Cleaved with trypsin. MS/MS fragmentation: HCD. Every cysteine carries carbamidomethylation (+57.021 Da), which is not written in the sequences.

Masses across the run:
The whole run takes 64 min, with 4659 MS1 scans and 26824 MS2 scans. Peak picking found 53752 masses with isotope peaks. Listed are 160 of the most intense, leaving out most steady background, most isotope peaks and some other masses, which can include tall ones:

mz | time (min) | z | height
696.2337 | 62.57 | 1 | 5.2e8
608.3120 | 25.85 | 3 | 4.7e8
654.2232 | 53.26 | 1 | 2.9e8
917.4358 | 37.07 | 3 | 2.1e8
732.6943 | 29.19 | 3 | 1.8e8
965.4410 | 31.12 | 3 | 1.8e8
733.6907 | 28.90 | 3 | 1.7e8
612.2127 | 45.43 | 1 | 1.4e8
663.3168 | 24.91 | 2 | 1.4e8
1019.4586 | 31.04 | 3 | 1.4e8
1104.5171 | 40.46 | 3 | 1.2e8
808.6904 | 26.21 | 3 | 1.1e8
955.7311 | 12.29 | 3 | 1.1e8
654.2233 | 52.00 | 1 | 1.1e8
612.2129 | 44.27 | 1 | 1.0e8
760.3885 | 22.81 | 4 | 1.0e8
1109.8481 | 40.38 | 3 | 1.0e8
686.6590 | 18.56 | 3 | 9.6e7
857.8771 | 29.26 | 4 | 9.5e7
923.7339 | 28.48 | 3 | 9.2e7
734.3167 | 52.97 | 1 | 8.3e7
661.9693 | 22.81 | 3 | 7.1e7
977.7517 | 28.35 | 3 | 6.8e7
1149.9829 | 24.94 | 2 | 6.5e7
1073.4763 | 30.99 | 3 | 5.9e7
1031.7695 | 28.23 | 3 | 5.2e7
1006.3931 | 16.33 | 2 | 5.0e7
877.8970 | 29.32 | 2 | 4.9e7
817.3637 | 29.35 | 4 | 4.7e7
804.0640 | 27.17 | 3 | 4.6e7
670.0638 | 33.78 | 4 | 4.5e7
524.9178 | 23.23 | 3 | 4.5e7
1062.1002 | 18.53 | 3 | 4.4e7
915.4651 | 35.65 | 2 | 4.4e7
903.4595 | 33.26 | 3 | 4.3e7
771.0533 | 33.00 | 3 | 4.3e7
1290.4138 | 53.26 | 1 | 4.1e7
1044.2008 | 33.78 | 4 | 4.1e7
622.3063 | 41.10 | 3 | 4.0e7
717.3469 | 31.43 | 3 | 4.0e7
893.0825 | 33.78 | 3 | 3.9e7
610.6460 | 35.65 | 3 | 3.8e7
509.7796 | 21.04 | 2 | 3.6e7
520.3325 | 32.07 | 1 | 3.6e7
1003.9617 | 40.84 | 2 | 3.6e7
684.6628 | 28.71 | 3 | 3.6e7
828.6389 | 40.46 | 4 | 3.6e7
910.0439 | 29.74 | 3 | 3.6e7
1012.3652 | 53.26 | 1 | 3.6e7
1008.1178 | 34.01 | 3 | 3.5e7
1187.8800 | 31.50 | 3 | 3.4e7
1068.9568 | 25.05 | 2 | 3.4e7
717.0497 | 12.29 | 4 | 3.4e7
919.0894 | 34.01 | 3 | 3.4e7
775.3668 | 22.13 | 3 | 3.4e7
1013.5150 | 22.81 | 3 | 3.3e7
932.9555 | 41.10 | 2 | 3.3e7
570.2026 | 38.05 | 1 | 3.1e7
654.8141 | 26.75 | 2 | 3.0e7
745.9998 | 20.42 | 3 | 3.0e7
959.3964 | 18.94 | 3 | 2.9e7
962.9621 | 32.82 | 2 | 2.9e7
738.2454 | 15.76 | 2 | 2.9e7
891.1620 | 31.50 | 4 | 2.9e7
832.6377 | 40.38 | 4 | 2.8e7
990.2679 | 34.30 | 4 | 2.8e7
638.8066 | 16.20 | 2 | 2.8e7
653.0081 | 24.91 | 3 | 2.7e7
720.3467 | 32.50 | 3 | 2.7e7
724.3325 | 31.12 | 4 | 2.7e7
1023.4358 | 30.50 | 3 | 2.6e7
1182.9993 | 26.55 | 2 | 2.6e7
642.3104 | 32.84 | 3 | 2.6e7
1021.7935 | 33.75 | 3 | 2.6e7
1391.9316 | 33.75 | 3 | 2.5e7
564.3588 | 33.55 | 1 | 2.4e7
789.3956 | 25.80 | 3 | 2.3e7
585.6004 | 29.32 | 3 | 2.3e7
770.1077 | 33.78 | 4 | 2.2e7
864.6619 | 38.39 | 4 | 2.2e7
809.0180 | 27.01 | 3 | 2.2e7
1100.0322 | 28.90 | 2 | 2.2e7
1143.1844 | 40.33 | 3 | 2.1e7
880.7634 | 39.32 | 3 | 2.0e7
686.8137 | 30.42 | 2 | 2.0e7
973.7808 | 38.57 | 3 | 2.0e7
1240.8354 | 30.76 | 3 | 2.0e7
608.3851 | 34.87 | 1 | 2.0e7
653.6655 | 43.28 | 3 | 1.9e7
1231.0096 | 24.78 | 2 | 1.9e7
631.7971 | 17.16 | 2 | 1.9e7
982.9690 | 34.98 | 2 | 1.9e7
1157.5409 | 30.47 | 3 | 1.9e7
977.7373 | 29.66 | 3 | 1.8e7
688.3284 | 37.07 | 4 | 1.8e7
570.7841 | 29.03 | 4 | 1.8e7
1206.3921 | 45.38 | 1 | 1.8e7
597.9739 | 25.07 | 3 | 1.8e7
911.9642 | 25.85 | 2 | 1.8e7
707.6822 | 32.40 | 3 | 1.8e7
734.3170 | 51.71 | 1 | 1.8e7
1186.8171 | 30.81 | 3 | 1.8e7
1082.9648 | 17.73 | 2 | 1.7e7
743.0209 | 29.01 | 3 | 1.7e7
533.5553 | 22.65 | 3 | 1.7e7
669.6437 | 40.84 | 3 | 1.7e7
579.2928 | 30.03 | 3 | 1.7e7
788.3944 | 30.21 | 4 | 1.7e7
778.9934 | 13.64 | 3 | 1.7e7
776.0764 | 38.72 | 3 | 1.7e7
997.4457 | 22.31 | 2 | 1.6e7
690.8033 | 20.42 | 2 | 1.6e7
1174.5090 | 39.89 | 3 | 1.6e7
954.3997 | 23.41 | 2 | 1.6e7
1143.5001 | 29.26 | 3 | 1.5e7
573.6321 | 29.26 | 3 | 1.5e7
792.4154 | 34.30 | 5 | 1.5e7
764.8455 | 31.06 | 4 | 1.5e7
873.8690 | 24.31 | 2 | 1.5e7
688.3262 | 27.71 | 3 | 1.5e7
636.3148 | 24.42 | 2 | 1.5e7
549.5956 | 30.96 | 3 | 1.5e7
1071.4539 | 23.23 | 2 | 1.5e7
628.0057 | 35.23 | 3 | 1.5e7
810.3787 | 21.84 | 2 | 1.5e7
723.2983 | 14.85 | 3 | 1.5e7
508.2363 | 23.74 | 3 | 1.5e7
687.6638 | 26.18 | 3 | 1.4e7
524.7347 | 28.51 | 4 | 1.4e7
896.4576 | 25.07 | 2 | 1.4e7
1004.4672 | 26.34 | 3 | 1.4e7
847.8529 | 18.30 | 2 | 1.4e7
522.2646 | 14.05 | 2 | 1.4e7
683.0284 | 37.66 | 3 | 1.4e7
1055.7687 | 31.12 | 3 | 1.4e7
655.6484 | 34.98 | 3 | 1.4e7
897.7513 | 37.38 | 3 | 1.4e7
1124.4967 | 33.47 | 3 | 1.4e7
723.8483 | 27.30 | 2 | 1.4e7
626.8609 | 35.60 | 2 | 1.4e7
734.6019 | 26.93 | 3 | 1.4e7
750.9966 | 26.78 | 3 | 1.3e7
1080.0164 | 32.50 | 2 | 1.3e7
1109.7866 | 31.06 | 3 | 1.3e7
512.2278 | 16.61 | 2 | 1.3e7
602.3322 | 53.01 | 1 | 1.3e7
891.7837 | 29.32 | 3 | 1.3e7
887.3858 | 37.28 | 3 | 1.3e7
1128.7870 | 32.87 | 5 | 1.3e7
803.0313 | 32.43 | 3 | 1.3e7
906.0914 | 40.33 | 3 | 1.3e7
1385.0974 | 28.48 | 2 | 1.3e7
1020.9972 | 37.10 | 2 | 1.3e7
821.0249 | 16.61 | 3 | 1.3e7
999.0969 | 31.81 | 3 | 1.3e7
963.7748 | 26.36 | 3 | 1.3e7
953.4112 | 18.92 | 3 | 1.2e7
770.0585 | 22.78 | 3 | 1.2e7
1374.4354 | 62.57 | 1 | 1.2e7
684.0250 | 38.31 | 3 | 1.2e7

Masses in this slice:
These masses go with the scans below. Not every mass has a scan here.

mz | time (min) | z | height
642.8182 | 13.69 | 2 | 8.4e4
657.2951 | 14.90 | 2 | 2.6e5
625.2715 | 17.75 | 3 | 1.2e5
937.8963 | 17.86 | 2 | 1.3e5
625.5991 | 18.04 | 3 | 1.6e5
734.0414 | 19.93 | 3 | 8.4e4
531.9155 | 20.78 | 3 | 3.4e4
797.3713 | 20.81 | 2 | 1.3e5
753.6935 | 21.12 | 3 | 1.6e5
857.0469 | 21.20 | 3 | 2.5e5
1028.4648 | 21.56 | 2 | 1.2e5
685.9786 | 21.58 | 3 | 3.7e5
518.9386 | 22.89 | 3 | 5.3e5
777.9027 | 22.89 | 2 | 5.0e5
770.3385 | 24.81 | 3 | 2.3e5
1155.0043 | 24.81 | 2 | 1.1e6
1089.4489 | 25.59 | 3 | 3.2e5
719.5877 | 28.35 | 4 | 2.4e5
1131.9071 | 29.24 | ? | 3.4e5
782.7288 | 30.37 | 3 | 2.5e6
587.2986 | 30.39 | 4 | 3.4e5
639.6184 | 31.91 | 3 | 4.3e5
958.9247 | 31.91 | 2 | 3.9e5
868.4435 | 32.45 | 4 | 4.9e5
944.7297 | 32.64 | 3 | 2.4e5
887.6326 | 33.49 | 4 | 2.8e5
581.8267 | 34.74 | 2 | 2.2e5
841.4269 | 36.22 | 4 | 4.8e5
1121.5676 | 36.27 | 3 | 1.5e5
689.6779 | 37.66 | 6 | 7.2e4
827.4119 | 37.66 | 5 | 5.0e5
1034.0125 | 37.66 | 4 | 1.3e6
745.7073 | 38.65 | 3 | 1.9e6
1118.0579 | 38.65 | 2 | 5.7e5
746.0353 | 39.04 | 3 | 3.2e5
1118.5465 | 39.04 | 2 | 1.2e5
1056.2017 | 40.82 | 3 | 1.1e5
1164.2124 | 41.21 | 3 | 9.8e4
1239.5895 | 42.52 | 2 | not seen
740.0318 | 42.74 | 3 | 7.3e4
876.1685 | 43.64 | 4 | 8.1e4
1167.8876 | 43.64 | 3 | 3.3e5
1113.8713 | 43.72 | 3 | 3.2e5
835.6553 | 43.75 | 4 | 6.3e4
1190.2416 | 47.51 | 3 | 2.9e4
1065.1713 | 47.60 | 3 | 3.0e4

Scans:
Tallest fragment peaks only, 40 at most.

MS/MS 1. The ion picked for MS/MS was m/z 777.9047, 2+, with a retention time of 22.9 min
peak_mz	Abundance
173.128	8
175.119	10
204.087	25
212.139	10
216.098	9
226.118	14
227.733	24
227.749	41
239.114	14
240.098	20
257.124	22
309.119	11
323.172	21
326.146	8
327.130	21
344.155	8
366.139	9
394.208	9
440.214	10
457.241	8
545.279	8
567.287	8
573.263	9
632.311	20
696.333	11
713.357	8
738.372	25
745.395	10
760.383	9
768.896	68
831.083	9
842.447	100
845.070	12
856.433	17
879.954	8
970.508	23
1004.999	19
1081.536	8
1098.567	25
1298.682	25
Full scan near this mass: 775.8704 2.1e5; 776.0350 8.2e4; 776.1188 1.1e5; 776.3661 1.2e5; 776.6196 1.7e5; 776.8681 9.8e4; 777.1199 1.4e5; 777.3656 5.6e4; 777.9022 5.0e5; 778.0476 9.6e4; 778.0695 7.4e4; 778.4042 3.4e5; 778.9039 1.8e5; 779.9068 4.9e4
Peak identities:
175.119 y1
216.098 internal QS
226.118 internal QP
239.114 b2-H2O
240.098 b2-NH3
257.124 b2
326.146 b3-H2O
327.130 b3-NH3
344.155 b3
440.214 b4-NH3
457.241 b4
545.279 y4
567.287 b5-H2O
632.311 y5
696.333 b6-NH3
713.357 b6
745.395 y6
768.896 p-H2O++
842.447 y7
970.508 y8
1081.536 y9-NH3
1098.567 y9
1298.682 y11
Peptide: QQSLQQPLSQNQR
Reliability: confident
Not ruled out: -

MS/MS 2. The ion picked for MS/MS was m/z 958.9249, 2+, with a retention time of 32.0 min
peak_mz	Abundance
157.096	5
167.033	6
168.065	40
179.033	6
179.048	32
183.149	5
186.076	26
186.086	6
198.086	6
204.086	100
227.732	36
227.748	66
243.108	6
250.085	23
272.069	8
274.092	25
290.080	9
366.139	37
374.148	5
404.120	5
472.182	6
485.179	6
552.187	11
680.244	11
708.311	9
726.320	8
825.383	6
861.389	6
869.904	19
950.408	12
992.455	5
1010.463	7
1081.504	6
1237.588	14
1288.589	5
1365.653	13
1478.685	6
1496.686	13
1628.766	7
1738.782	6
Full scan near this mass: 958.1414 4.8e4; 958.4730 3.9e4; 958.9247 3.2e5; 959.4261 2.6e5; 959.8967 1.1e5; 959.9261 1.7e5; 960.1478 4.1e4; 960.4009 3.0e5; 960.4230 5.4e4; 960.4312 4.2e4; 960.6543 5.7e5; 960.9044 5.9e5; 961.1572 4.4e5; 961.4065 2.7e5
Peak identities:
179.048 y1
243.108 internal GNA
250.085 y2
272.069 b2-H2O
290.080 b2
374.148 internal MGNA
404.120 y4-NH3
472.182 b4-H2O
552.187 y5
680.244 y6
708.311 b6-H2O
726.320 b6
825.383 b7
861.389 b17-NH3++
869.904 b17++
950.408 p-NH3++
992.455 b9-H2O
1010.463 b9
1081.504 b10
1237.588 b12
1365.653 b13
1478.685 b14-H2O
1496.686 b14
1738.782 b17
Peptide: ECISVHVGQAGVQMGNAC
Reliability: confident
Not ruled out: -

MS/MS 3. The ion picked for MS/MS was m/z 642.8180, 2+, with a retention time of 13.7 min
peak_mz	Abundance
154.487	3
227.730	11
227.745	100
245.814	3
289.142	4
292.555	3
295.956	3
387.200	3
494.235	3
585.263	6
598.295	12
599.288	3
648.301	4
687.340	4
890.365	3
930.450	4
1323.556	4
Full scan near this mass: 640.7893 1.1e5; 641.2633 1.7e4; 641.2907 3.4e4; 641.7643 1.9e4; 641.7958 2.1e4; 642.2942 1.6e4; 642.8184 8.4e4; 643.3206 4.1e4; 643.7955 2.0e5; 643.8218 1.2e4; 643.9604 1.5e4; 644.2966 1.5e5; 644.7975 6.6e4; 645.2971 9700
Peak identities:
598.295 y5
687.340 b7
Peptide: DSQAALTSHQAR
Reliability: possible
Not ruled out: -

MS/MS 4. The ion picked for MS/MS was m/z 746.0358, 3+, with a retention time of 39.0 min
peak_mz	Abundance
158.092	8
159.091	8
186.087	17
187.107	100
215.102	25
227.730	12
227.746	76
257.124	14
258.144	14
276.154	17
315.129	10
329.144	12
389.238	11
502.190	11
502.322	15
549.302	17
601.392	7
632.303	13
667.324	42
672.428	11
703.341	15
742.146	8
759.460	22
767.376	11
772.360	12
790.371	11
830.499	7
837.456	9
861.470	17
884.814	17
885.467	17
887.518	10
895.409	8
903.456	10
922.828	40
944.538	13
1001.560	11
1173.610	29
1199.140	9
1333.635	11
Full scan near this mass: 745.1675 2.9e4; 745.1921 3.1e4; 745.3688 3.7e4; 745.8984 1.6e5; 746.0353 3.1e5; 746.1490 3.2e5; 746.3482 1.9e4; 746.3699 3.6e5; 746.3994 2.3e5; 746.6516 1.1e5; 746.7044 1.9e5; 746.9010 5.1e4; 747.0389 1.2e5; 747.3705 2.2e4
Peak identities:
158.092 a2
186.087 b2
258.144 y2-H2O
276.154 y2
315.129 b3
389.238 y3
502.190 b5-NH3
502.322 y4
601.392 y5
632.303 b6
667.324 y14++
672.428 y6
703.341 b7
759.460 y7
767.376 y16++
772.360 b8-H2O
790.371 b8
830.499 y8
887.518 y9
903.456 b9
944.538 y10
1001.560 y11
1173.610 y13
1333.635 y14
Peptide: QGEFGLASICN[Deamidated]GGGGASAVLIEK
Reliability: confident
Not ruled out: -

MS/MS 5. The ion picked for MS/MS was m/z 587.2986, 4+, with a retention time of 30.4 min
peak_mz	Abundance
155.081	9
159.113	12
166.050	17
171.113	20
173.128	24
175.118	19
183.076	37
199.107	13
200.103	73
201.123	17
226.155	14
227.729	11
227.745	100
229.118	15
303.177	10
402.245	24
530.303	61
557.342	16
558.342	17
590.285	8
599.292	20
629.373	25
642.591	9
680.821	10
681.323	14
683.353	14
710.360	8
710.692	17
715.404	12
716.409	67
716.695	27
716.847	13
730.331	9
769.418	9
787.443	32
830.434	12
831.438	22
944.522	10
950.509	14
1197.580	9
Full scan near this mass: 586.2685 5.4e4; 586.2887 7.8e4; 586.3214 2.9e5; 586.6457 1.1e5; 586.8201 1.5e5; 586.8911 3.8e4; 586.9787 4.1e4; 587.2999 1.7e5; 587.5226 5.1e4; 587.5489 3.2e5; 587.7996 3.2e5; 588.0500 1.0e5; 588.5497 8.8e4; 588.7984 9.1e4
Peak identities:
171.113 internal PT-CO
175.118 y1
183.076 b2-NH3
199.107 internal PT
200.103 b2
226.155 internal PK
303.177 y2
402.245 y3
530.303 y4
629.373 y5
716.409 y6
787.443 y7
831.438 b8-H2O
950.509 y8
Peptide: AQPTPKPEPSFSEYASVQVQR
Reliability: probable
Not ruled out: -

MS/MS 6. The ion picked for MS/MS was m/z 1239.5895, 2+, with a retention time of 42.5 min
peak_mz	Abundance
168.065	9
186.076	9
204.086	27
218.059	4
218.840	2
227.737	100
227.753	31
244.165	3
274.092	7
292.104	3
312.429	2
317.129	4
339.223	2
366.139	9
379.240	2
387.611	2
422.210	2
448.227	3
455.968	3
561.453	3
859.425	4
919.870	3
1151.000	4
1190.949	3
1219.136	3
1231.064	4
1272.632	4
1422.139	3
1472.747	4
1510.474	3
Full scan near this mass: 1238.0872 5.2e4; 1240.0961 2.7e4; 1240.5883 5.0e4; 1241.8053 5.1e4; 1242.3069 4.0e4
Peak identities:
218.059 b2
244.165 y2
317.129 b3
859.425 y8
1231.064 p-NH3++
1272.632 y11
1472.747 y13
Peptide: CGVADGEGFLSIWQVNQTASNPK
Reliability: probable
Not ruled out: -

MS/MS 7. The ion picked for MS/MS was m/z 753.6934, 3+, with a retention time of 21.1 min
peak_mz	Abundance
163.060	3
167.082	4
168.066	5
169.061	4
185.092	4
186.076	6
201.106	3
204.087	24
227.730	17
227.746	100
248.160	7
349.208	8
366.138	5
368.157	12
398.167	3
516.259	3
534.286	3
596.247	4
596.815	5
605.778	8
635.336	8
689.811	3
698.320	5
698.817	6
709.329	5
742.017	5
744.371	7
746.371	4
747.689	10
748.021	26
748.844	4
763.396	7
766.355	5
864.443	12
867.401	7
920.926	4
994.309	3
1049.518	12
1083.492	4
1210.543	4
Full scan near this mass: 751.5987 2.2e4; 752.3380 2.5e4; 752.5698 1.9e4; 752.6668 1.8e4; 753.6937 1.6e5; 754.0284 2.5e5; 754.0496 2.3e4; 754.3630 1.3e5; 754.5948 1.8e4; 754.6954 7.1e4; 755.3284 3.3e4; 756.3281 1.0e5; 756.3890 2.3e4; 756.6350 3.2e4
Peak identities:
248.160 y2
349.208 y3
368.157 b3
516.259 y10-H2O++
534.286 y5
596.247 b5
605.778 b11++
635.336 y6
689.811 b13-NH3++
698.320 b13++
698.817 b13++ 13C
709.329 b6
746.371 y7-NH3
747.689 p-H2O+++
748.021 p-NH3+++
748.844 b14++
763.396 y7
766.355 b7
864.443 y8
867.401 b8
1049.518 y10
1210.543 b11
Peptide: TEHPMIGTTNQGQTQTNATTK
Reliability: confident
Not ruled out: -

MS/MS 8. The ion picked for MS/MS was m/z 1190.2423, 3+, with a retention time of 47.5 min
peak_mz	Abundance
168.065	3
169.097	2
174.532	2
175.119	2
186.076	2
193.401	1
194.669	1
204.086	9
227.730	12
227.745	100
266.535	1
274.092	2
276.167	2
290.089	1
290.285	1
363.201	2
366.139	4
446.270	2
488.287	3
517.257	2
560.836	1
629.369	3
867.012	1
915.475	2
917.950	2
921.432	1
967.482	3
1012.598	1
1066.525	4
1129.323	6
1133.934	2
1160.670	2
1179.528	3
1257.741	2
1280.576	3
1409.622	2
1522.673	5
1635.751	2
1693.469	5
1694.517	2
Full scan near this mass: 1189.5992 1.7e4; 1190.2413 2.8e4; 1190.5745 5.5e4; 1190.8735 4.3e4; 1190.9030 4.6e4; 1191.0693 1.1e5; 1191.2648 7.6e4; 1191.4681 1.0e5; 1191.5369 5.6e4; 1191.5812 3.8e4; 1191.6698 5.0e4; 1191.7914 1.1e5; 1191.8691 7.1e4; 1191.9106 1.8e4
Peak identities:
175.119 y1
276.167 y2
446.270 y4
1179.528 y11
1280.576 y12
1522.673 y16
1635.751 y17
Peptide: EAQLMTLQNTSEFDILVIGGGATGCGCALDAVTR
Reliability: possible
Not ruled out: -

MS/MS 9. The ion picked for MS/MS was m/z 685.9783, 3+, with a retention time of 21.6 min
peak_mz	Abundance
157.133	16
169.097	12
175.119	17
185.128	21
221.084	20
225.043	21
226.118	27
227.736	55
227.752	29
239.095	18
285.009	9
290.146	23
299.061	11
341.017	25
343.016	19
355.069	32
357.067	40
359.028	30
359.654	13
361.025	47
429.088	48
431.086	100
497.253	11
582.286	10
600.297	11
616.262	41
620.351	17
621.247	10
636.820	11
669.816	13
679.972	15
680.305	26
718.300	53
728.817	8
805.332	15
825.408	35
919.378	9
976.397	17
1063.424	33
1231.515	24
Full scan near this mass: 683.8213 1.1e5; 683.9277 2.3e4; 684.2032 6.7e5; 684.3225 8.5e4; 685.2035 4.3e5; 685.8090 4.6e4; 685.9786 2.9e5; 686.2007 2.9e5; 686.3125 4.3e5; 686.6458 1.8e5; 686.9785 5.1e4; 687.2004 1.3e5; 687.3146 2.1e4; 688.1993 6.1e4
Peak identities:
157.133 a2
175.119 y1
185.128 b2
290.146 y2
359.654 y6++
582.286 b7-H2O
600.297 b7
616.262 y12++
621.247 y5
679.972 p-H2O+++
680.305 p-H2O+++ 13C
718.300 y6
728.817 y14++
805.332 y7
825.408 b9
919.378 y8
976.397 y9
1063.424 y10
1231.515 y12
Peptide: LAAGAESPQPASGNSPSEDDR
Reliability: confident
Not ruled out: -

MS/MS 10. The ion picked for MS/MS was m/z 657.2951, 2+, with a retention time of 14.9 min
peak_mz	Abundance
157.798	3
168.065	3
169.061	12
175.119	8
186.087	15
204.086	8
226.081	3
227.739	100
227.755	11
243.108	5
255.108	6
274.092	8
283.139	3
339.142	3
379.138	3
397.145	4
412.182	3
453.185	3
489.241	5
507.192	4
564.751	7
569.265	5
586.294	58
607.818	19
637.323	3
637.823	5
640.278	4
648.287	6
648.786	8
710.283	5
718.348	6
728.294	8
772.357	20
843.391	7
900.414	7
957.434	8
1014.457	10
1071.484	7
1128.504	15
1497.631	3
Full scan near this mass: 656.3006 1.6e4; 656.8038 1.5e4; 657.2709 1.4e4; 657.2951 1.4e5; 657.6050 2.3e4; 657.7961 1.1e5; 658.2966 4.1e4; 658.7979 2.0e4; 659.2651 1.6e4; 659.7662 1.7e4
Peak identities:
169.061 b2-NH3
175.119 y1
186.087 b2
226.081 b3-NH3
243.108 b3
283.139 internal PGGA
339.142 b5-H2O
397.145 b6-NH3
412.182 internal PGGAE
453.185 b7-H2O
489.241 y5
564.751 y14++
569.265 y6-NH3
586.294 y6
648.287 p-H2O++
648.786 p-NH3++
710.283 b10-H2O
728.294 b10
772.357 y8
843.391 y9
900.414 y10
957.434 y11
1014.457 y12
1071.484 y13
1128.504 y14
Peptide: GQGGGGGAGEPGGAER
Reliability: confident
Not ruled out: -

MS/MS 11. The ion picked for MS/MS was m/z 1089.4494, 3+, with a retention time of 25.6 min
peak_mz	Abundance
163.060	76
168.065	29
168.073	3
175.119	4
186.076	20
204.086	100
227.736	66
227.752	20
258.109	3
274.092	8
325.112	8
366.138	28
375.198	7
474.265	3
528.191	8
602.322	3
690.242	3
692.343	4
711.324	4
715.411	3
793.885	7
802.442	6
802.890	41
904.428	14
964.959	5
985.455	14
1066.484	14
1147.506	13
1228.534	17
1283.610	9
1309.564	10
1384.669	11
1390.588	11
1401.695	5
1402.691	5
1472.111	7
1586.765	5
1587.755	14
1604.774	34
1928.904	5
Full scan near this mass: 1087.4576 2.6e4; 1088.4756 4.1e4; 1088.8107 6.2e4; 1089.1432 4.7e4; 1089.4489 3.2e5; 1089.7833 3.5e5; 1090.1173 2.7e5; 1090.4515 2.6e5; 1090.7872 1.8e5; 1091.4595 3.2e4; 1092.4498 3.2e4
Peak identities:
168.065 ox HexNAc-2H2O
175.119 y1
186.076 ox HexNAc-H2O
204.086 ox HexNAc
258.109 b2
366.138 ox HexHexNAc
375.198 y3
474.265 y4
528.191 ox Hex2HexNAc
602.322 y5
711.324 Y4+++
715.411 y6
802.442 y7
802.890 Y1++
904.428 Y2++
985.455 Y3++
1066.484 Y4++
1147.506 Y5++
1401.695 Y0
1402.691 Y0 13C
1604.774 Y1
Peptide: QELNDSLQVAER with an N-glycan of about 1865 Da, composition not settled
Reliability: probable
Not ruled out: -

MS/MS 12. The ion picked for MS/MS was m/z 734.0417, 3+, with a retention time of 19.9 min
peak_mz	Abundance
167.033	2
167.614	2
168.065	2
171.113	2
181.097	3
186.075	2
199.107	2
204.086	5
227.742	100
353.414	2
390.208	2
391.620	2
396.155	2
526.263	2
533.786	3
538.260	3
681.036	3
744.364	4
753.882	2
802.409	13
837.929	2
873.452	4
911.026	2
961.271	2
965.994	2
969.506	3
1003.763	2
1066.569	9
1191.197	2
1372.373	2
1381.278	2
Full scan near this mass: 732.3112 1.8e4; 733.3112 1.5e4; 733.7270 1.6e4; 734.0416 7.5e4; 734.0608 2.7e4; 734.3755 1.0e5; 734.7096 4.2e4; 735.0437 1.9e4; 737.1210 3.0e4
Peak identities:
171.113 a2
181.097 b2-H2O
199.107 b2
390.208 y3
526.263 b6
533.786 y9++
538.260 internal PPSQQ
744.364 y6
753.882 y13++
802.409 y14++
837.929 y15++
873.452 y16++
965.994 y18++
969.506 y8
1066.569 y9
Peptide: PTAGQAAPPSQQPPKPQEQSR
Reliability: confident
Not ruled out: -

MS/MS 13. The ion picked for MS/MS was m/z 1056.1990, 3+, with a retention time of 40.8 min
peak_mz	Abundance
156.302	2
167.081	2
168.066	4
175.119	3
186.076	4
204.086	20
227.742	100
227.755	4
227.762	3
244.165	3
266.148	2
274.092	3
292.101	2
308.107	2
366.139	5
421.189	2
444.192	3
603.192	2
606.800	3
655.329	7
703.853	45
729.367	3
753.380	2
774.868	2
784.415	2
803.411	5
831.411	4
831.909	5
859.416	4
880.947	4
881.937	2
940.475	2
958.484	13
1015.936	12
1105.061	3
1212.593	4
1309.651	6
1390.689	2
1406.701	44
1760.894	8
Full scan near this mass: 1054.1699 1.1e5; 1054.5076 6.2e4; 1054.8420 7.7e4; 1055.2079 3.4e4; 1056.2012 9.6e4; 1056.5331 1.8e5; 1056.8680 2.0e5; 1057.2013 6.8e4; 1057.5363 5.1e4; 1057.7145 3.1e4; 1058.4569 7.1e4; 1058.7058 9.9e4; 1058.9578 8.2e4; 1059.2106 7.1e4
Peak identities:
175.119 y1
308.107 internal CF
421.189 internal CFL
444.192 internal PSVC
606.800 y11++
655.329 y12++
703.853 y13++
753.380 y14++
859.416 b10
940.475 b11-H2O
958.484 b11
1105.061 y20++
1212.593 y11
1309.651 y12
1406.701 y13
1760.894 b18
Peptide: VLGGSSSEAAVPSVCFLVPPPNQEAQEAVAR
Reliability: possible
Not ruled out: -

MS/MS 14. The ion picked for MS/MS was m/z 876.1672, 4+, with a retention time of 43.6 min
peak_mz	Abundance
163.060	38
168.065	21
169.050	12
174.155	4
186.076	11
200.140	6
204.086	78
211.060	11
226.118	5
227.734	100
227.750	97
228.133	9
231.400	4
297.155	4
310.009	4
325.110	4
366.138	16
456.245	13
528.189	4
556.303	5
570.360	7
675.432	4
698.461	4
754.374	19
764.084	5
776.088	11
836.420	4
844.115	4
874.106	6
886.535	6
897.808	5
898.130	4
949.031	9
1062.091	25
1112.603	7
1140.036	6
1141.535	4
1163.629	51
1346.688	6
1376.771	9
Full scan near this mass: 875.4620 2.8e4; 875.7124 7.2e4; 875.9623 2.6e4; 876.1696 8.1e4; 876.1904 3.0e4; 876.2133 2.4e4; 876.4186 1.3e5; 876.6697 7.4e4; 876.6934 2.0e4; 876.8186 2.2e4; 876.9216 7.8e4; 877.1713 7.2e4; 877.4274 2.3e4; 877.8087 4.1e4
Peak identities:
168.065 ox HexNAc-2H2O
186.076 ox HexNAc-H2O
200.140 a2
204.086 ox HexNAc
228.133 b2
297.155 b3-H2O
366.138 ox HexHexNAc
528.189 ox Hex2HexNAc
570.360 y5
698.461 y6
776.088 Y1+++
886.535 y8
897.808 Y3+++
1062.091 Y0++
1163.629 Y1++
1376.771 y12
Peptide: N[Glycan:HexNAc2Hex6]LSFATIYDVLSTKPVLNK
Reliability: probable
Not ruled out: -

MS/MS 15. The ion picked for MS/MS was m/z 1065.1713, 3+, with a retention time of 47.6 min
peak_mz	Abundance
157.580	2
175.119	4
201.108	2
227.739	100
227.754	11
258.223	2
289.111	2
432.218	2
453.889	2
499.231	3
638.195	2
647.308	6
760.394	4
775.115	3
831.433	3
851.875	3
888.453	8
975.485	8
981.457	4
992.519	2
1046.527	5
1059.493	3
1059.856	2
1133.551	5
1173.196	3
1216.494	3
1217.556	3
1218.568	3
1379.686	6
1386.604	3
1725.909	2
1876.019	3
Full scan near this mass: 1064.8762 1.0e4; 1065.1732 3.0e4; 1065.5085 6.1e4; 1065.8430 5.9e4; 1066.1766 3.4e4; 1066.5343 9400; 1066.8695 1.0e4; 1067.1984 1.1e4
Peak identities:
175.119 y1
432.218 y3
499.231 b5
647.308 y5
760.394 y6
831.433 y7
888.453 y8
975.485 y9
1046.527 y10
1059.493 p-NH3+++
1133.551 y11
1216.494 b12
1379.686 y13
1386.604 b14
Peptide: CAPAVDGDSQSQGLIDSIFVSASGALSQQER
Reliability: probable
Not ruled out: -

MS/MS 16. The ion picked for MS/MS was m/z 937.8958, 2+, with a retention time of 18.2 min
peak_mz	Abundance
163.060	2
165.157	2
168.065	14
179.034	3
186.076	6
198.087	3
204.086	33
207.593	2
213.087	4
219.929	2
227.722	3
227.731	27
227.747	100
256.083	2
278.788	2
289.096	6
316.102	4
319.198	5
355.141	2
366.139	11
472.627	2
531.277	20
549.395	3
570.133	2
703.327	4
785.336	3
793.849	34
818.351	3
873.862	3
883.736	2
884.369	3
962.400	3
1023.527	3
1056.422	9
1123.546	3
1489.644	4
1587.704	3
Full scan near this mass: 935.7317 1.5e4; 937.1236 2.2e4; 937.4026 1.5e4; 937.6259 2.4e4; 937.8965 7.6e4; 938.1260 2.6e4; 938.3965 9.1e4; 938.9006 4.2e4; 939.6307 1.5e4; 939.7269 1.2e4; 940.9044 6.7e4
Peak identities:
289.096 b3
319.198 y3
355.141 internal CPP
531.277 y5
703.327 y7
785.336 y17-NH3++
793.849 y17++
818.351 y8
873.862 y18++
962.400 y10
1489.644 y16
Peptide: AGCPPGNSTAGSN[Deamidated]GDPDATK
Reliability: probable
Not ruled out: -

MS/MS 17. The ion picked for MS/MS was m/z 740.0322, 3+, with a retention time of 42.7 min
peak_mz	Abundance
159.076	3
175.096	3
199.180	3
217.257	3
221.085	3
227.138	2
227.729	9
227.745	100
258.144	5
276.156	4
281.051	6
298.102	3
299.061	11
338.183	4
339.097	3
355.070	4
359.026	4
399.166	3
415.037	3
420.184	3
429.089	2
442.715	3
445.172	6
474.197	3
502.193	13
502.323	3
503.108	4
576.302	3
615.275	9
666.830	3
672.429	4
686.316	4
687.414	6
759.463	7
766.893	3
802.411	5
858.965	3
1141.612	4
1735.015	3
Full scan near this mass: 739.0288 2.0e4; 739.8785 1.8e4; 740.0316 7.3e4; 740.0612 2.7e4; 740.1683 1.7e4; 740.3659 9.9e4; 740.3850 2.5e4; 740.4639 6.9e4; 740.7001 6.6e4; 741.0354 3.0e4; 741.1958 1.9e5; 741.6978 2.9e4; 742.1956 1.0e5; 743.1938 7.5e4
Relative to scan 4, this peptide measures about 18.01 Da lighter. Shared peaks include scan 4's y2, y4, y6 and y7.
Peak identities:
258.144 y2-H2O
276.156 y2
298.102 b3
445.172 b4
474.197 a5
502.193 b5
502.323 y4
615.275 b6
666.830 y14++
672.429 y6
686.316 b7
759.463 y7
766.893 y16++
802.411 y17++
858.965 y18++
Peptide: [Gln->pyro-Glu]-QGEFGLASICNGGGGASAVLIEK
Reliability: probable
Not ruled out: -

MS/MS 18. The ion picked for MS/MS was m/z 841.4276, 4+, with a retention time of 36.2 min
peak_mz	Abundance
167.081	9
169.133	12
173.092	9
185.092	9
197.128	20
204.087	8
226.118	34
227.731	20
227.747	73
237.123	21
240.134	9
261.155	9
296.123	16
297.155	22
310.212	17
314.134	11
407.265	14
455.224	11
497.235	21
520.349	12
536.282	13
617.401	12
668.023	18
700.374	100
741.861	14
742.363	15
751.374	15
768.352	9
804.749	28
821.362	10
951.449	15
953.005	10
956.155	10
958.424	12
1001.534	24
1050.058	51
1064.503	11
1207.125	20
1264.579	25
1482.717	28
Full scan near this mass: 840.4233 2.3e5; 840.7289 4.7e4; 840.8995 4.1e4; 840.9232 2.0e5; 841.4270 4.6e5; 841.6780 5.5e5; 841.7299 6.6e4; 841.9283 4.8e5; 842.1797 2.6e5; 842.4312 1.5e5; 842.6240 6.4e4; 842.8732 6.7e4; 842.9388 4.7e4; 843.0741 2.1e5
Peak identities:
167.081 internal PS-H2O
169.133 internal PV-CO
173.092 a2
185.092 internal PS
197.128 internal PV
226.118 internal PQ
237.123 y4-H2O++
240.134 internal APA
261.155 y2
296.123 internal PSE-H2O
297.155 internal PQA
310.212 internal PVL
314.134 internal PSE
407.265 internal PPVL
455.224 internal PAASQ
497.235 b5
520.349 internal PPVLI
536.282 internal PQAPAA
617.401 internal PPPVLI
668.023 y18+++
700.374 y19+++
741.861 y13++
742.363 y13++ 13C
804.749 y22+++
821.362 y7
951.449 b10
953.005 y17++
956.155 y27+++
958.424 y8
1001.534 y18++
1050.058 y19++
1264.579 b13
1482.717 y13
Peptide: AEPQAPAASQPSEPPPVLIPSINIHSENTENK
Reliability: probable
Not ruled out: -

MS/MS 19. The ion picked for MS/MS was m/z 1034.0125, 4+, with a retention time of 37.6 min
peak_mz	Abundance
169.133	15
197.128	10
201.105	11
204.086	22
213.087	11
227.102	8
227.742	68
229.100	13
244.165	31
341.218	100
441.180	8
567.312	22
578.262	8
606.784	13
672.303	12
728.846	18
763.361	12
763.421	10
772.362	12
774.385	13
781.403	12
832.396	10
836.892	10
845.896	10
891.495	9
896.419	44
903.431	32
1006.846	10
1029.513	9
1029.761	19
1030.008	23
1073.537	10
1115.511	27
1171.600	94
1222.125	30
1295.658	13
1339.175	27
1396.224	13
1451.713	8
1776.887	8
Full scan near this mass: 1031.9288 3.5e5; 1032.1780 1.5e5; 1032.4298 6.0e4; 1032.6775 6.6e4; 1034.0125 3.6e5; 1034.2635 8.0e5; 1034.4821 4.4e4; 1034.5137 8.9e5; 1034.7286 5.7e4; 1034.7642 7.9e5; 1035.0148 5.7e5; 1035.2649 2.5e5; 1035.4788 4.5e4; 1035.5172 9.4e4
Peak identities:
169.133 internal PV-CO
197.128 internal PV
201.105 internal PM-CO
213.087 internal PD
227.102 internal EP
229.100 internal PM
244.165 y2
341.218 y3
441.180 internal PDPM
567.312 y5
578.262 b6
606.784 b12++
672.303 b13++
728.846 b14++
763.361 b15-H2O++
772.362 b15++
774.385 b8
781.403 y23+++
836.892 b16-H2O++
845.896 b16++
891.495 y9
896.419 b17++
903.431 b9
1006.846 y29+++
1029.513 p-H2O++++
1029.761 p-NH3++++
1030.008 p-NH3++++ 13C
1073.537 y21++
1115.511 b11
1171.600 y23++
1222.125 y24++
1295.658 y25++
1339.175 y26++
Peptide: APSHQGPVEPDPMLSFTPVTLQSRPEPSSGDGAPVPEPPK
Reliability: probable
Not ruled out: -

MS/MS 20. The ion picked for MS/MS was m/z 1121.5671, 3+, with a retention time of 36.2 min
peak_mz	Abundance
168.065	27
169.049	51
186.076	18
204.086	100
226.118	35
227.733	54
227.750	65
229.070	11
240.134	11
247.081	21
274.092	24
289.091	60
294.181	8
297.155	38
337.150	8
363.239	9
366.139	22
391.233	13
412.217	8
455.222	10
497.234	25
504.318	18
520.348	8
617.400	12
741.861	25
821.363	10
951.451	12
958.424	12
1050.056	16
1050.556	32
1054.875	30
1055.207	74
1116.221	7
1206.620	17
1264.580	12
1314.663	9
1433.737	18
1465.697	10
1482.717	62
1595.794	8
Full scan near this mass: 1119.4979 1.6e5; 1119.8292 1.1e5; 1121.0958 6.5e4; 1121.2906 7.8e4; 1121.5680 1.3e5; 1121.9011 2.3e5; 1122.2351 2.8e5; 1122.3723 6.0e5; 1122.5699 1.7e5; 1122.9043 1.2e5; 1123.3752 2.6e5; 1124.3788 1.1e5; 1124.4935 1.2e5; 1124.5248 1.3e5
Same neutral mass as scan 18, in a different charge state and at about the same time. Shared peaks include that scan's b5, b10, b13, y7, y8, y13, y13++ and y19++.
Peak identities:
240.134 internal APA
294.181 internal PPV
297.155 internal PQA
391.233 internal PPPV
412.217 internal PSIN
455.222 internal PAASQ
497.234 b5
504.318 internal PPPVL
520.348 internal PPVLI
617.400 internal PPPVLI
741.861 y13++
821.363 y7
951.451 b10
958.424 y8
1050.056 y19++
1050.556 y19++ 13C
1054.875 y30+++
1055.207 y30+++ 13C
1206.620 y22++
1264.580 b13
1433.737 y27++
1465.697 y13-NH3
1482.717 y13
1595.794 y14
Peptide: AEPQAPAASQPSEPPPVLIPSINIHSENTENK
Reliability: possible
Not ruled out: -

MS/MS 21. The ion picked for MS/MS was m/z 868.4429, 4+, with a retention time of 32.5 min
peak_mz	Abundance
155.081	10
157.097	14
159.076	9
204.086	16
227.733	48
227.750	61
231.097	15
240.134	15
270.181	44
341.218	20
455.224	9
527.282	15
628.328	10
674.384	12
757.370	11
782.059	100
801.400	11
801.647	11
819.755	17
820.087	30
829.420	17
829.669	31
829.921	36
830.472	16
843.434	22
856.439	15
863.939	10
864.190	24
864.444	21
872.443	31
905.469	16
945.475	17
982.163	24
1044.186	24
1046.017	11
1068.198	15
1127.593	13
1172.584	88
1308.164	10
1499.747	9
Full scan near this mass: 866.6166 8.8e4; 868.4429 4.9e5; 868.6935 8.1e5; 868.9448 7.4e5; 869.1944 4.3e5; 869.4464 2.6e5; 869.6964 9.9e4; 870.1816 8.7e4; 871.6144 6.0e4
Peak identities:
155.081 internal PG
157.097 b2
159.076 internal SA
231.097 internal ET
270.181 b3
341.218 b4
455.224 internal PGVNS
527.282 b6
628.328 b7
674.384 y6
757.370 b8
782.059 y24+++
819.755 y25+++
820.087 y25+++ 13C
829.420 y34++++
829.669 y34++++ 13C
829.921 y34++++ 13C2
830.472 y8
843.434 y26+++
856.439 b9
863.939 p-H2O++++
864.190 p-NH3++++
864.444 p-NH3++++ 13C
872.443 y27+++
905.469 y28+++
945.475 y19++
982.163 y30+++
1044.186 y32+++
1046.017 y21++
1127.593 b12
1172.584 y24++
1308.164 y27++
1499.747 y15
Peptide: GVLAGETEVSALPGVNSPGHVESAGSTHGVALQQSK
Reliability: probable
Not ruled out: -

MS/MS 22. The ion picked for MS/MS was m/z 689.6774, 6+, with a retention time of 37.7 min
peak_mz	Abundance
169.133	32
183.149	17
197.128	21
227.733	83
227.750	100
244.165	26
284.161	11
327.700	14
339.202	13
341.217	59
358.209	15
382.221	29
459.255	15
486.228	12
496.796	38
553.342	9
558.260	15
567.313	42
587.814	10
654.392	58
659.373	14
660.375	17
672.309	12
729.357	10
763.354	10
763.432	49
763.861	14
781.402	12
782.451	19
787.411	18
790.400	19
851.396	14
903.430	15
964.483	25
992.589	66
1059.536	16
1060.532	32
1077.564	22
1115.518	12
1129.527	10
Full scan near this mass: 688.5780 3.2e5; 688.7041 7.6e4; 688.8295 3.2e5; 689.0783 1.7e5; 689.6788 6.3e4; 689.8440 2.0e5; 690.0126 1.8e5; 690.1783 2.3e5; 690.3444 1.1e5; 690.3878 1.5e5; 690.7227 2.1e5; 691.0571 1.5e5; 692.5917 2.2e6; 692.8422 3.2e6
The same neutral mass as scan 19, in a different charge state and at about the same time. Recurring here: scan 19's b9, b11, b13++, y2, y3, y5 and y23+++.
Peak identities:
244.165 y2
284.161 y5++
341.217 y3
382.221 y7++
558.260 b11++
567.313 y5
672.309 b13++
763.354 b15-H2O++
763.432 y7
763.861 b15-NH3++
781.402 y23+++
903.430 b9
1115.518 b11
Peptide: APSHQGPVEPDPMLSFTPVTLQSRPEPSSGDGAPVPEPPK
Reliability: possible
Not ruled out: -
Likely also present: AGQTQPNPGILPIQPALTPR/3 at m/z 690.39, with b5 486.228, y6 654.392, y7 782.451, b9 851.396, b10 964.483, y9 992.589, b11 1077.564

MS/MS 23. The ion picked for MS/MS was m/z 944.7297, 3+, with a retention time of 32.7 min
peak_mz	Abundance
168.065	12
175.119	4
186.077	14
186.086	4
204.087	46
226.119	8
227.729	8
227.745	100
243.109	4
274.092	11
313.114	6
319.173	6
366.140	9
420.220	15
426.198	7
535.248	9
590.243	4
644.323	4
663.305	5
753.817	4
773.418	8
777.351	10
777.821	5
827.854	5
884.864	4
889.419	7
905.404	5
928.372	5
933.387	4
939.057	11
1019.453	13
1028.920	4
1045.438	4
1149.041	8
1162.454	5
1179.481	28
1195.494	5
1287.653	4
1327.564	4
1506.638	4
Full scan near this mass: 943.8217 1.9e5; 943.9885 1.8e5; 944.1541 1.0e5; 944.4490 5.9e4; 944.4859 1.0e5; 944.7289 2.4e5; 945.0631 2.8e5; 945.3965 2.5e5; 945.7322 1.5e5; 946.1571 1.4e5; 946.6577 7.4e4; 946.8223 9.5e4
Peak identities:
175.119 y1
313.114 b3-H2O
319.173 y3
420.220 y4
426.198 b4-H2O
535.248 y5
590.243 y10++
663.305 y6
753.817 y13++
777.351 y7
884.864 y15++
905.404 y8
928.372 y16++
939.057 p-NH3+++
1019.453 y9
1045.438 y18++
1162.454 y10-NH3
1179.481 y10
1195.494 b11
1506.638 y13
Peptide: ENSLGQNSFSMMNNVCNQNQDTGSR
Reliability: confident
Not ruled out: -

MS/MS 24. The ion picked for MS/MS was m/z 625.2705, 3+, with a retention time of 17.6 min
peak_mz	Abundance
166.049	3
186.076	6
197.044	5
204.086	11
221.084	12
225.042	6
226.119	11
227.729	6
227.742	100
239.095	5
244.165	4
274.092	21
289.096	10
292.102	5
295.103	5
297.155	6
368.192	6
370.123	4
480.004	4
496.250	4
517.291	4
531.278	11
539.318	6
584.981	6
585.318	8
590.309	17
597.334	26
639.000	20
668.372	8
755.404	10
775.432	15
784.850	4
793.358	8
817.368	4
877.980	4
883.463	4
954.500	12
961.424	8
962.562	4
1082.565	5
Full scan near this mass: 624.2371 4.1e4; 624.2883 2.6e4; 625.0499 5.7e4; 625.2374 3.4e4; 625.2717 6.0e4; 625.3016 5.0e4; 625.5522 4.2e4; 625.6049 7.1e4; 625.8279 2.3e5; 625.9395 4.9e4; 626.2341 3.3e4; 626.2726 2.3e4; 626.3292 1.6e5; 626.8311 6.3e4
Compared with scan 16, this peptide measures about 0.99 Da lighter. Recurring here: scan 16's b3 and y5. Moved by the same mass, divided by the ion's charge: scan 16's y8 to 817.368, y10 to 961.424, y17++ to 793.358.
Peak identities:
289.096 b3
531.278 y5
784.850 y17-NH3++
793.358 y17++
817.368 y8
961.424 y10
Peptide: AGCPPGNSTAGSNGDPDATK
Reliability: possible
Not ruled out: -
Likely also present: APQAQSAPGPAGAK/2 at m/z 625.83, with b3 297.155, b4 368.192, b5 496.250, y7 597.334, y8 668.372, y9 755.404, y10 883.463, y11 954.500, y12 1082.565

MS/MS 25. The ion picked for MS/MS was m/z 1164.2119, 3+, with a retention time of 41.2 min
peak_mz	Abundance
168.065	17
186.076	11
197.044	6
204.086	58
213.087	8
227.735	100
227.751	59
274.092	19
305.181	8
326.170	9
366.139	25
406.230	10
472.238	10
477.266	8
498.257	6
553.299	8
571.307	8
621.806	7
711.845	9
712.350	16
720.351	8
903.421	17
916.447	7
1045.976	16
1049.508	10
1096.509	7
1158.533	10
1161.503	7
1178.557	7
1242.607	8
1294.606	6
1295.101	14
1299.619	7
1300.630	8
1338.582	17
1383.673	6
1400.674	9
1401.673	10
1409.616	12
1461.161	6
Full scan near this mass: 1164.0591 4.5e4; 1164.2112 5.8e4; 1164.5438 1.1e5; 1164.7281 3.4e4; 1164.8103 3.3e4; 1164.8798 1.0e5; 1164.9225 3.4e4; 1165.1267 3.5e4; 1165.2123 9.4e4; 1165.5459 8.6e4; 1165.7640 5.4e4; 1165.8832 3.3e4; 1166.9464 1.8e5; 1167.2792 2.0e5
Peak identities:
305.181 y3
326.170 internal PDL
406.230 y4
472.238 b5
477.266 y5
498.257 internal PEGLT
553.299 b6-H2O
571.307 b6
720.351 y7
903.421 b9
1045.976 y19++
1049.508 y10
1096.509 y20++
1158.533 p-NH3+++
1178.557 y11
1294.606 y24++
1295.101 y24++ 13C
1299.619 b13
1300.630 b13 13C
1338.582 y12
1400.674 b14
1401.673 b14 13C
1409.616 y13
Peptide: VTEAAVSNMPEGLTPDLVQEACESELNEATGTK
Reliability: probable
Not ruled out: -

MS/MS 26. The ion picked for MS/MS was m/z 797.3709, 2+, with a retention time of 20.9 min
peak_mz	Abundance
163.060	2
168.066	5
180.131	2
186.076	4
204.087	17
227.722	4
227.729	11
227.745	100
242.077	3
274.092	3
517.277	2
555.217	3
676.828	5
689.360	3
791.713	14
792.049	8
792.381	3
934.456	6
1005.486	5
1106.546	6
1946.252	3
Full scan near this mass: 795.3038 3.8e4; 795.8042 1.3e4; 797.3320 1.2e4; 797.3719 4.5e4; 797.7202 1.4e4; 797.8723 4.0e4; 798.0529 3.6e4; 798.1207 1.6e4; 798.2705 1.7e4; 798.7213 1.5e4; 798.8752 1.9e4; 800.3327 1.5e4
Peak identities:
242.077 b3-H2O
517.277 y5
689.360 y7
934.456 y10
1005.486 y11
1106.546 y12
Peptide: GSDEVTASSAATGTSPR
Reliability: probable
Not ruled out: -

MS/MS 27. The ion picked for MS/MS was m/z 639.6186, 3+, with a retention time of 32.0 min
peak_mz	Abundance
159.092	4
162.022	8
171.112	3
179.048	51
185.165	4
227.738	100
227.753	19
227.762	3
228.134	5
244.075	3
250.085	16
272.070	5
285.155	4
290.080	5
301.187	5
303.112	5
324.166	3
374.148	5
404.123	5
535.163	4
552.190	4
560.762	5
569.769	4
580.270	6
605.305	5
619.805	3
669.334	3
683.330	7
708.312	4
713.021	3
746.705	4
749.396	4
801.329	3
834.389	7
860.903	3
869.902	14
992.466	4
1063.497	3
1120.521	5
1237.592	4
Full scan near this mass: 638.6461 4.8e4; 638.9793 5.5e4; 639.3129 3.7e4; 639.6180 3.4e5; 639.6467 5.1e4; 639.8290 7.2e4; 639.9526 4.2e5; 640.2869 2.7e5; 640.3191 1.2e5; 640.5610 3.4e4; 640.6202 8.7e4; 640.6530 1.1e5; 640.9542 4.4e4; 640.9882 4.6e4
Same neutral mass as scan 2, at another charge and at about the same time. Recurring here: scan 2's b2, b12, b17++, y1, y2 and y5.
Peak identities:
179.048 y1
228.134 internal VQ
250.085 y2
272.070 b2-H2O
285.155 internal VGQ
290.080 b2
303.112 internal MGN
324.166 internal SVH
374.148 internal MGNA
404.123 y4-NH3
535.163 y5-NH3
552.190 y5
560.762 b11-H2O++
569.769 b11++
683.330 b13++
708.312 b6-H2O
834.389 b16++
860.903 b17-H2O++
869.902 b17++
992.466 b9-H2O
1063.497 b10-H2O
1120.521 b11-H2O
1237.592 b12
Peptide: ECISVHVGQAGVQMGNAC
Reliability: probable
Not ruled out: -

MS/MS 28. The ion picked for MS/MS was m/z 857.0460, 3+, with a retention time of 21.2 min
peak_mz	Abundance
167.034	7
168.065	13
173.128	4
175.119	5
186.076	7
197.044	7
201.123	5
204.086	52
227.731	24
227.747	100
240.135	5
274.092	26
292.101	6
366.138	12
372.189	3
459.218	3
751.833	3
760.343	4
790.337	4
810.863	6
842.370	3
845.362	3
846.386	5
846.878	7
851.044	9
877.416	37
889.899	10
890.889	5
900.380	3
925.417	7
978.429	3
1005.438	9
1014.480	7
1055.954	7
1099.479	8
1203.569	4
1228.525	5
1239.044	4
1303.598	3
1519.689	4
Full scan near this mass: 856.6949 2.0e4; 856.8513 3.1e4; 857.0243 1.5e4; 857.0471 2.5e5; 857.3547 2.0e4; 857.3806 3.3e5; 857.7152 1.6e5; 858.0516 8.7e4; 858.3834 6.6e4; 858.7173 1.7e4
Peak identities:
173.128 a2
175.119 y1
201.123 b2
240.135 b3-H2O
372.189 b4
459.218 b5
751.833 y14-NH3++
760.343 y14++
790.337 y23+++
810.863 y15++
846.386 y16++
851.044 p-H2O+++
877.416 y8
889.899 y17++
925.417 y18++
1005.438 y19++
1014.480 y9
1055.954 y20++
1099.479 y21++
1228.525 y24++
1303.598 y12
1519.689 y14
Peptide: LSGNSTCASATSETTSHPTCGSVTR
Reliability: confident
Not ruled out: -

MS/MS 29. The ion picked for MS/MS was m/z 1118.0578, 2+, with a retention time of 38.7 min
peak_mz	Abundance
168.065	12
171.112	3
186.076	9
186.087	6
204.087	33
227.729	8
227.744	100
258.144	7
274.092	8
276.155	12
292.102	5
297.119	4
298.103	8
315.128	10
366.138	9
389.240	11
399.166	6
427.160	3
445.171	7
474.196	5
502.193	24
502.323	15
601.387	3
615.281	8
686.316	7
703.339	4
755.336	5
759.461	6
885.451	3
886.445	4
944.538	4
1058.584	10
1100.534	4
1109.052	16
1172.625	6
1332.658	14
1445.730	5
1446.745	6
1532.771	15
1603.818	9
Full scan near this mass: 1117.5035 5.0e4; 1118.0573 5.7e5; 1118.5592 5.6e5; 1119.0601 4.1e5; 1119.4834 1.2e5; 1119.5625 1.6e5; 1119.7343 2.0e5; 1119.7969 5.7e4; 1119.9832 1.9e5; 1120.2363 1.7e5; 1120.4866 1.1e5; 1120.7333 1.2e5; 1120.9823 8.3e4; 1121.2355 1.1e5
Against scan 4, the neutral mass is about 0.98 Da lighter. Shared peaks include that scan's b3, b7, y2, y3, y4, y5, y7 and y10. Moved by the same mass: scan 4's y13 to 1172.625, y14 to 1332.658.
Peak identities:
171.112 internal GL
186.087 b2
258.144 y2-H2O
276.155 y2
297.119 b3-H2O
298.103 b3-NH3
315.128 b3
389.240 y3
445.171 b4-NH3
502.193 b5-NH3
502.323 y4
601.387 y5
615.281 b6-NH3
686.316 b7-NH3
703.339 b7
759.461 y7
885.451 b9-H2O
944.538 y10
1058.584 y12
1109.052 p-H2O++
1172.625 y13
1332.658 y14
1445.730 y15
1446.745 y15 13C
1532.771 y16
1603.818 y17
Peptide: QGEFGLASICNGGGGASAVLIEK
Reliability: confident
Not ruled out: -

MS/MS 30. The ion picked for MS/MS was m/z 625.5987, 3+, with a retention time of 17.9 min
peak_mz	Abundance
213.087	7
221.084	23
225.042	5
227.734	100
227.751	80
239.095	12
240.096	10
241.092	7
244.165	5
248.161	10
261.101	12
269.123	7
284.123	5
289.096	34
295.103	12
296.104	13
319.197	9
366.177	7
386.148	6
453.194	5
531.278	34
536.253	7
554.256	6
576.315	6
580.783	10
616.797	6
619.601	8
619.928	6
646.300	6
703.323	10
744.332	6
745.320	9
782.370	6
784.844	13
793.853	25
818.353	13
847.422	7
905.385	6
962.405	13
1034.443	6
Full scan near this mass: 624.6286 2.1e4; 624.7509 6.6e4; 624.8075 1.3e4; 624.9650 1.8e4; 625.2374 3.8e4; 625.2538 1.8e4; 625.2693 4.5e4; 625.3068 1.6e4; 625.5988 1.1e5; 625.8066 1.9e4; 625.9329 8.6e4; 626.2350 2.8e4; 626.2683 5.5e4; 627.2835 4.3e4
The same neutral mass as scan 16, at another charge and at about the same time. Shared peaks include scan 16's b3, y3, y5, y7, y8, y10 and y17++.
Peak identities:
248.161 y2
261.101 a3
269.123 internal PGN
284.123 internal PDA
289.096 b3
319.197 y3
366.177 internal PPGN
386.148 b4
453.194 y9++
531.278 y5
554.256 internal PPGNST
619.601 p-H2O+++
619.928 p-NH3+++
646.300 y6
703.323 y7
745.320 y16++
784.844 y17-H2O++
793.853 y17++
818.353 y8
905.385 y9
962.405 y10
Peptide: AGCPPGNSTAGSN[Deamidated]GDPDATK
Reliability: confident
Not ruled out: -

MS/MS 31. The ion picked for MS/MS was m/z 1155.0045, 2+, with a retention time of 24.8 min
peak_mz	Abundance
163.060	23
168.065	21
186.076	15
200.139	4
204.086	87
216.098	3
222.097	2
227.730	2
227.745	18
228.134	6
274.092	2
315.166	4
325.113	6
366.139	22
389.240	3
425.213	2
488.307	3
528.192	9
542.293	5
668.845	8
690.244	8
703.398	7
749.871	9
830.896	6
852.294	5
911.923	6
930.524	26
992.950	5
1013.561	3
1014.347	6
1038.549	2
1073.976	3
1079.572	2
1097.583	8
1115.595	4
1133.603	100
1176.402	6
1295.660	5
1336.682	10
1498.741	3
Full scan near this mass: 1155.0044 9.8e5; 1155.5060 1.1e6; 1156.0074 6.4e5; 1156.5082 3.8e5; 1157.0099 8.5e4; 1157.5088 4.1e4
Peak identities:
168.065 ox HexNAc-2H2O
186.076 ox HexNAc-H2O
200.139 a2
204.086 ox HexNAc
216.098 internal SQ
228.134 b2
315.166 b3
366.139 ox HexHexNAc
389.240 y3
425.213 b4-H2O
488.307 y4
528.192 ox Hex2HexNAc
542.293 b5
668.845 Y2++
703.398 y6
749.871 Y3++
830.896 Y4++
911.923 Y5++
930.524 Y0
1133.603 Y1
1336.682 Y2
1498.741 Y3
Peptide: N[Glycan:HexNAc2Hex6]ISQVLEK
Reliability: probable
Not ruled out: -

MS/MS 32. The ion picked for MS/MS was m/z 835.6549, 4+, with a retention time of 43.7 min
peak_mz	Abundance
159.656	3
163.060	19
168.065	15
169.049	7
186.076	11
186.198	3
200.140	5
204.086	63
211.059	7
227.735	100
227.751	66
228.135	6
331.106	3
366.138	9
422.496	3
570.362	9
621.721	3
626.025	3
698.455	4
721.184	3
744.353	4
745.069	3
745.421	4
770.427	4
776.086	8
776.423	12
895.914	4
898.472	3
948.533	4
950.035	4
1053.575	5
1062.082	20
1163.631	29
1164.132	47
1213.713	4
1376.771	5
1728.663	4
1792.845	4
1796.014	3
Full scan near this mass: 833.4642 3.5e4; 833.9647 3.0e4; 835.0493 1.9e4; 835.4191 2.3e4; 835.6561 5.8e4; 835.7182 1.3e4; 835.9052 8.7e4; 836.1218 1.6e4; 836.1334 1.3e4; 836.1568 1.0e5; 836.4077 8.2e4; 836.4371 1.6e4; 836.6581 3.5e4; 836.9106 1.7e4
Peak identities:
168.065 ox HexNAc-2H2O
186.076 ox HexNAc-H2O
200.140 a2
204.086 ox HexNAc
228.135 b2
366.138 ox HexHexNAc
570.362 y5
698.455 y6
745.421 y13++
776.086 Y1+++
776.423 Y1+++ 13C
948.533 y17++
1062.082 Y0++
1163.631 Y1++
1164.132 Y1++ 13C
1213.713 y11
1376.771 y12
Peptide: N[Glycan:HexNAc2Hex5]LSFATIYDVLSTKPVLNK
Reliability: probable
Not ruled out: -

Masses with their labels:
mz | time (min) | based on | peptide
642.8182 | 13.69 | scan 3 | DSQAALTSHQAR (uncertain)
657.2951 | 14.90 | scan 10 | GQGGGGGAGEPGGAER
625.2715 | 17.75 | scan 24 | AGCPPGNSTAGSNGDPDATK (uncertain)
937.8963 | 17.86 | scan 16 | AGCPPGNSTAGSN[Deamidated]GDPDATK
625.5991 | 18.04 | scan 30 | AGCPPGNSTAGSN[Deamidated]GDPDATK
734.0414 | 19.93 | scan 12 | PTAGQAAPPSQQPPKPQEQSR
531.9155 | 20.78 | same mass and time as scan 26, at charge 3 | GSDEVTASSAATGTSPR
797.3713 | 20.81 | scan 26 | GSDEVTASSAATGTSPR
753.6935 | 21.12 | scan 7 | TEHPMIGTTNQGQTQTNATTK
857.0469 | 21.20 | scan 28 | LSGNSTCASATSETTSHPTCGSVTR
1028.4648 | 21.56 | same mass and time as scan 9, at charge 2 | LAAGAESPQPASGNSPSEDDR
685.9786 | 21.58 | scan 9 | LAAGAESPQPASGNSPSEDDR
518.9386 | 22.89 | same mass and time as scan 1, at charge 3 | QQSLQQPLSQNQR
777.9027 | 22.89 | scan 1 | QQSLQQPLSQNQR
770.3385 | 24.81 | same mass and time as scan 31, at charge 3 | N[Glycan:HexNAc2Hex6]ISQVLEK
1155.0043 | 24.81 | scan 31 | N[Glycan:HexNAc2Hex6]ISQVLEK
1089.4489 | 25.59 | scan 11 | QELNDSLQVAER carrying about 1865 Da of N-glycan of unsettled composition
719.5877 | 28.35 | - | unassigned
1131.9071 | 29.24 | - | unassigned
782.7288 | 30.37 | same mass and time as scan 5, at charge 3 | AQPTPKPEPSFSEYASVQVQR
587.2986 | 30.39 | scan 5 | AQPTPKPEPSFSEYASVQVQR
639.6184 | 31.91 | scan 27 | ECISVHVGQAGVQMGNAC
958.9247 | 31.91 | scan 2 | ECISVHVGQAGVQMGNAC
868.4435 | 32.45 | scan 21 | GVLAGETEVSALPGVNSPGHVESAGSTHGVALQQSK
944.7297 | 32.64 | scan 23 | ENSLGQNSFSMMNNVCNQNQDTGSR
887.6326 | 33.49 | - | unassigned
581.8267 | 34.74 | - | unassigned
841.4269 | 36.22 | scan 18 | AEPQAPAASQPSEPPPVLIPSINIHSENTENK
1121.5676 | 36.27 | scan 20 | AEPQAPAASQPSEPPPVLIPSINIHSENTENK (uncertain)
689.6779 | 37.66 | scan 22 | APSHQGPVEPDPMLSFTPVTLQSRPEPSSGDGAPVPEPPK (uncertain)
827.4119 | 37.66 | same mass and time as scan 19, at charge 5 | APSHQGPVEPDPMLSFTPVTLQSRPEPSSGDGAPVPEPPK
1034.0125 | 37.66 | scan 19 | APSHQGPVEPDPMLSFTPVTLQSRPEPSSGDGAPVPEPPK
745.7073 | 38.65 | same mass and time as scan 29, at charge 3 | QGEFGLASICNGGGGASAVLIEK
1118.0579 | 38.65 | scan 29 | QGEFGLASICNGGGGASAVLIEK
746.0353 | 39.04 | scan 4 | QGEFGLASICN[Deamidated]GGGGASAVLIEK
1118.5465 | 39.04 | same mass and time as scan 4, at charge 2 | QGEFGLASICN[Deamidated]GGGGASAVLIEK
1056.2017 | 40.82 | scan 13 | VLGGSSSEAAVPSVCFLVPPPNQEAQEAVAR (uncertain)
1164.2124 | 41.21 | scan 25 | VTEAAVSNMPEGLTPDLVQEACESELNEATGTK
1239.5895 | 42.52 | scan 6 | CGVADGEGFLSIWQVNQTASNPK
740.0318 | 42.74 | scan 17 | [Gln->pyro-Glu]-QGEFGLASICNGGGGASAVLIEK
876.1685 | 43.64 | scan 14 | N[Glycan:HexNAc2Hex6]LSFATIYDVLSTKPVLNK
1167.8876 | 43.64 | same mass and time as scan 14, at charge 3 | N[Glycan:HexNAc2Hex6]LSFATIYDVLSTKPVLNK
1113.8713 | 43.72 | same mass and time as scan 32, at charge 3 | N[Glycan:HexNAc2Hex5]LSFATIYDVLSTKPVLNK
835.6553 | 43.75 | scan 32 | N[Glycan:HexNAc2Hex5]LSFATIYDVLSTKPVLNK
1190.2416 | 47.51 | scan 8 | EAQLMTLQNTSEFDILVIGGGATGCGCALDAVTR (uncertain)
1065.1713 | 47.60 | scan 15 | CAPAVDGDSQSQGLIDSIFVSASGALSQQER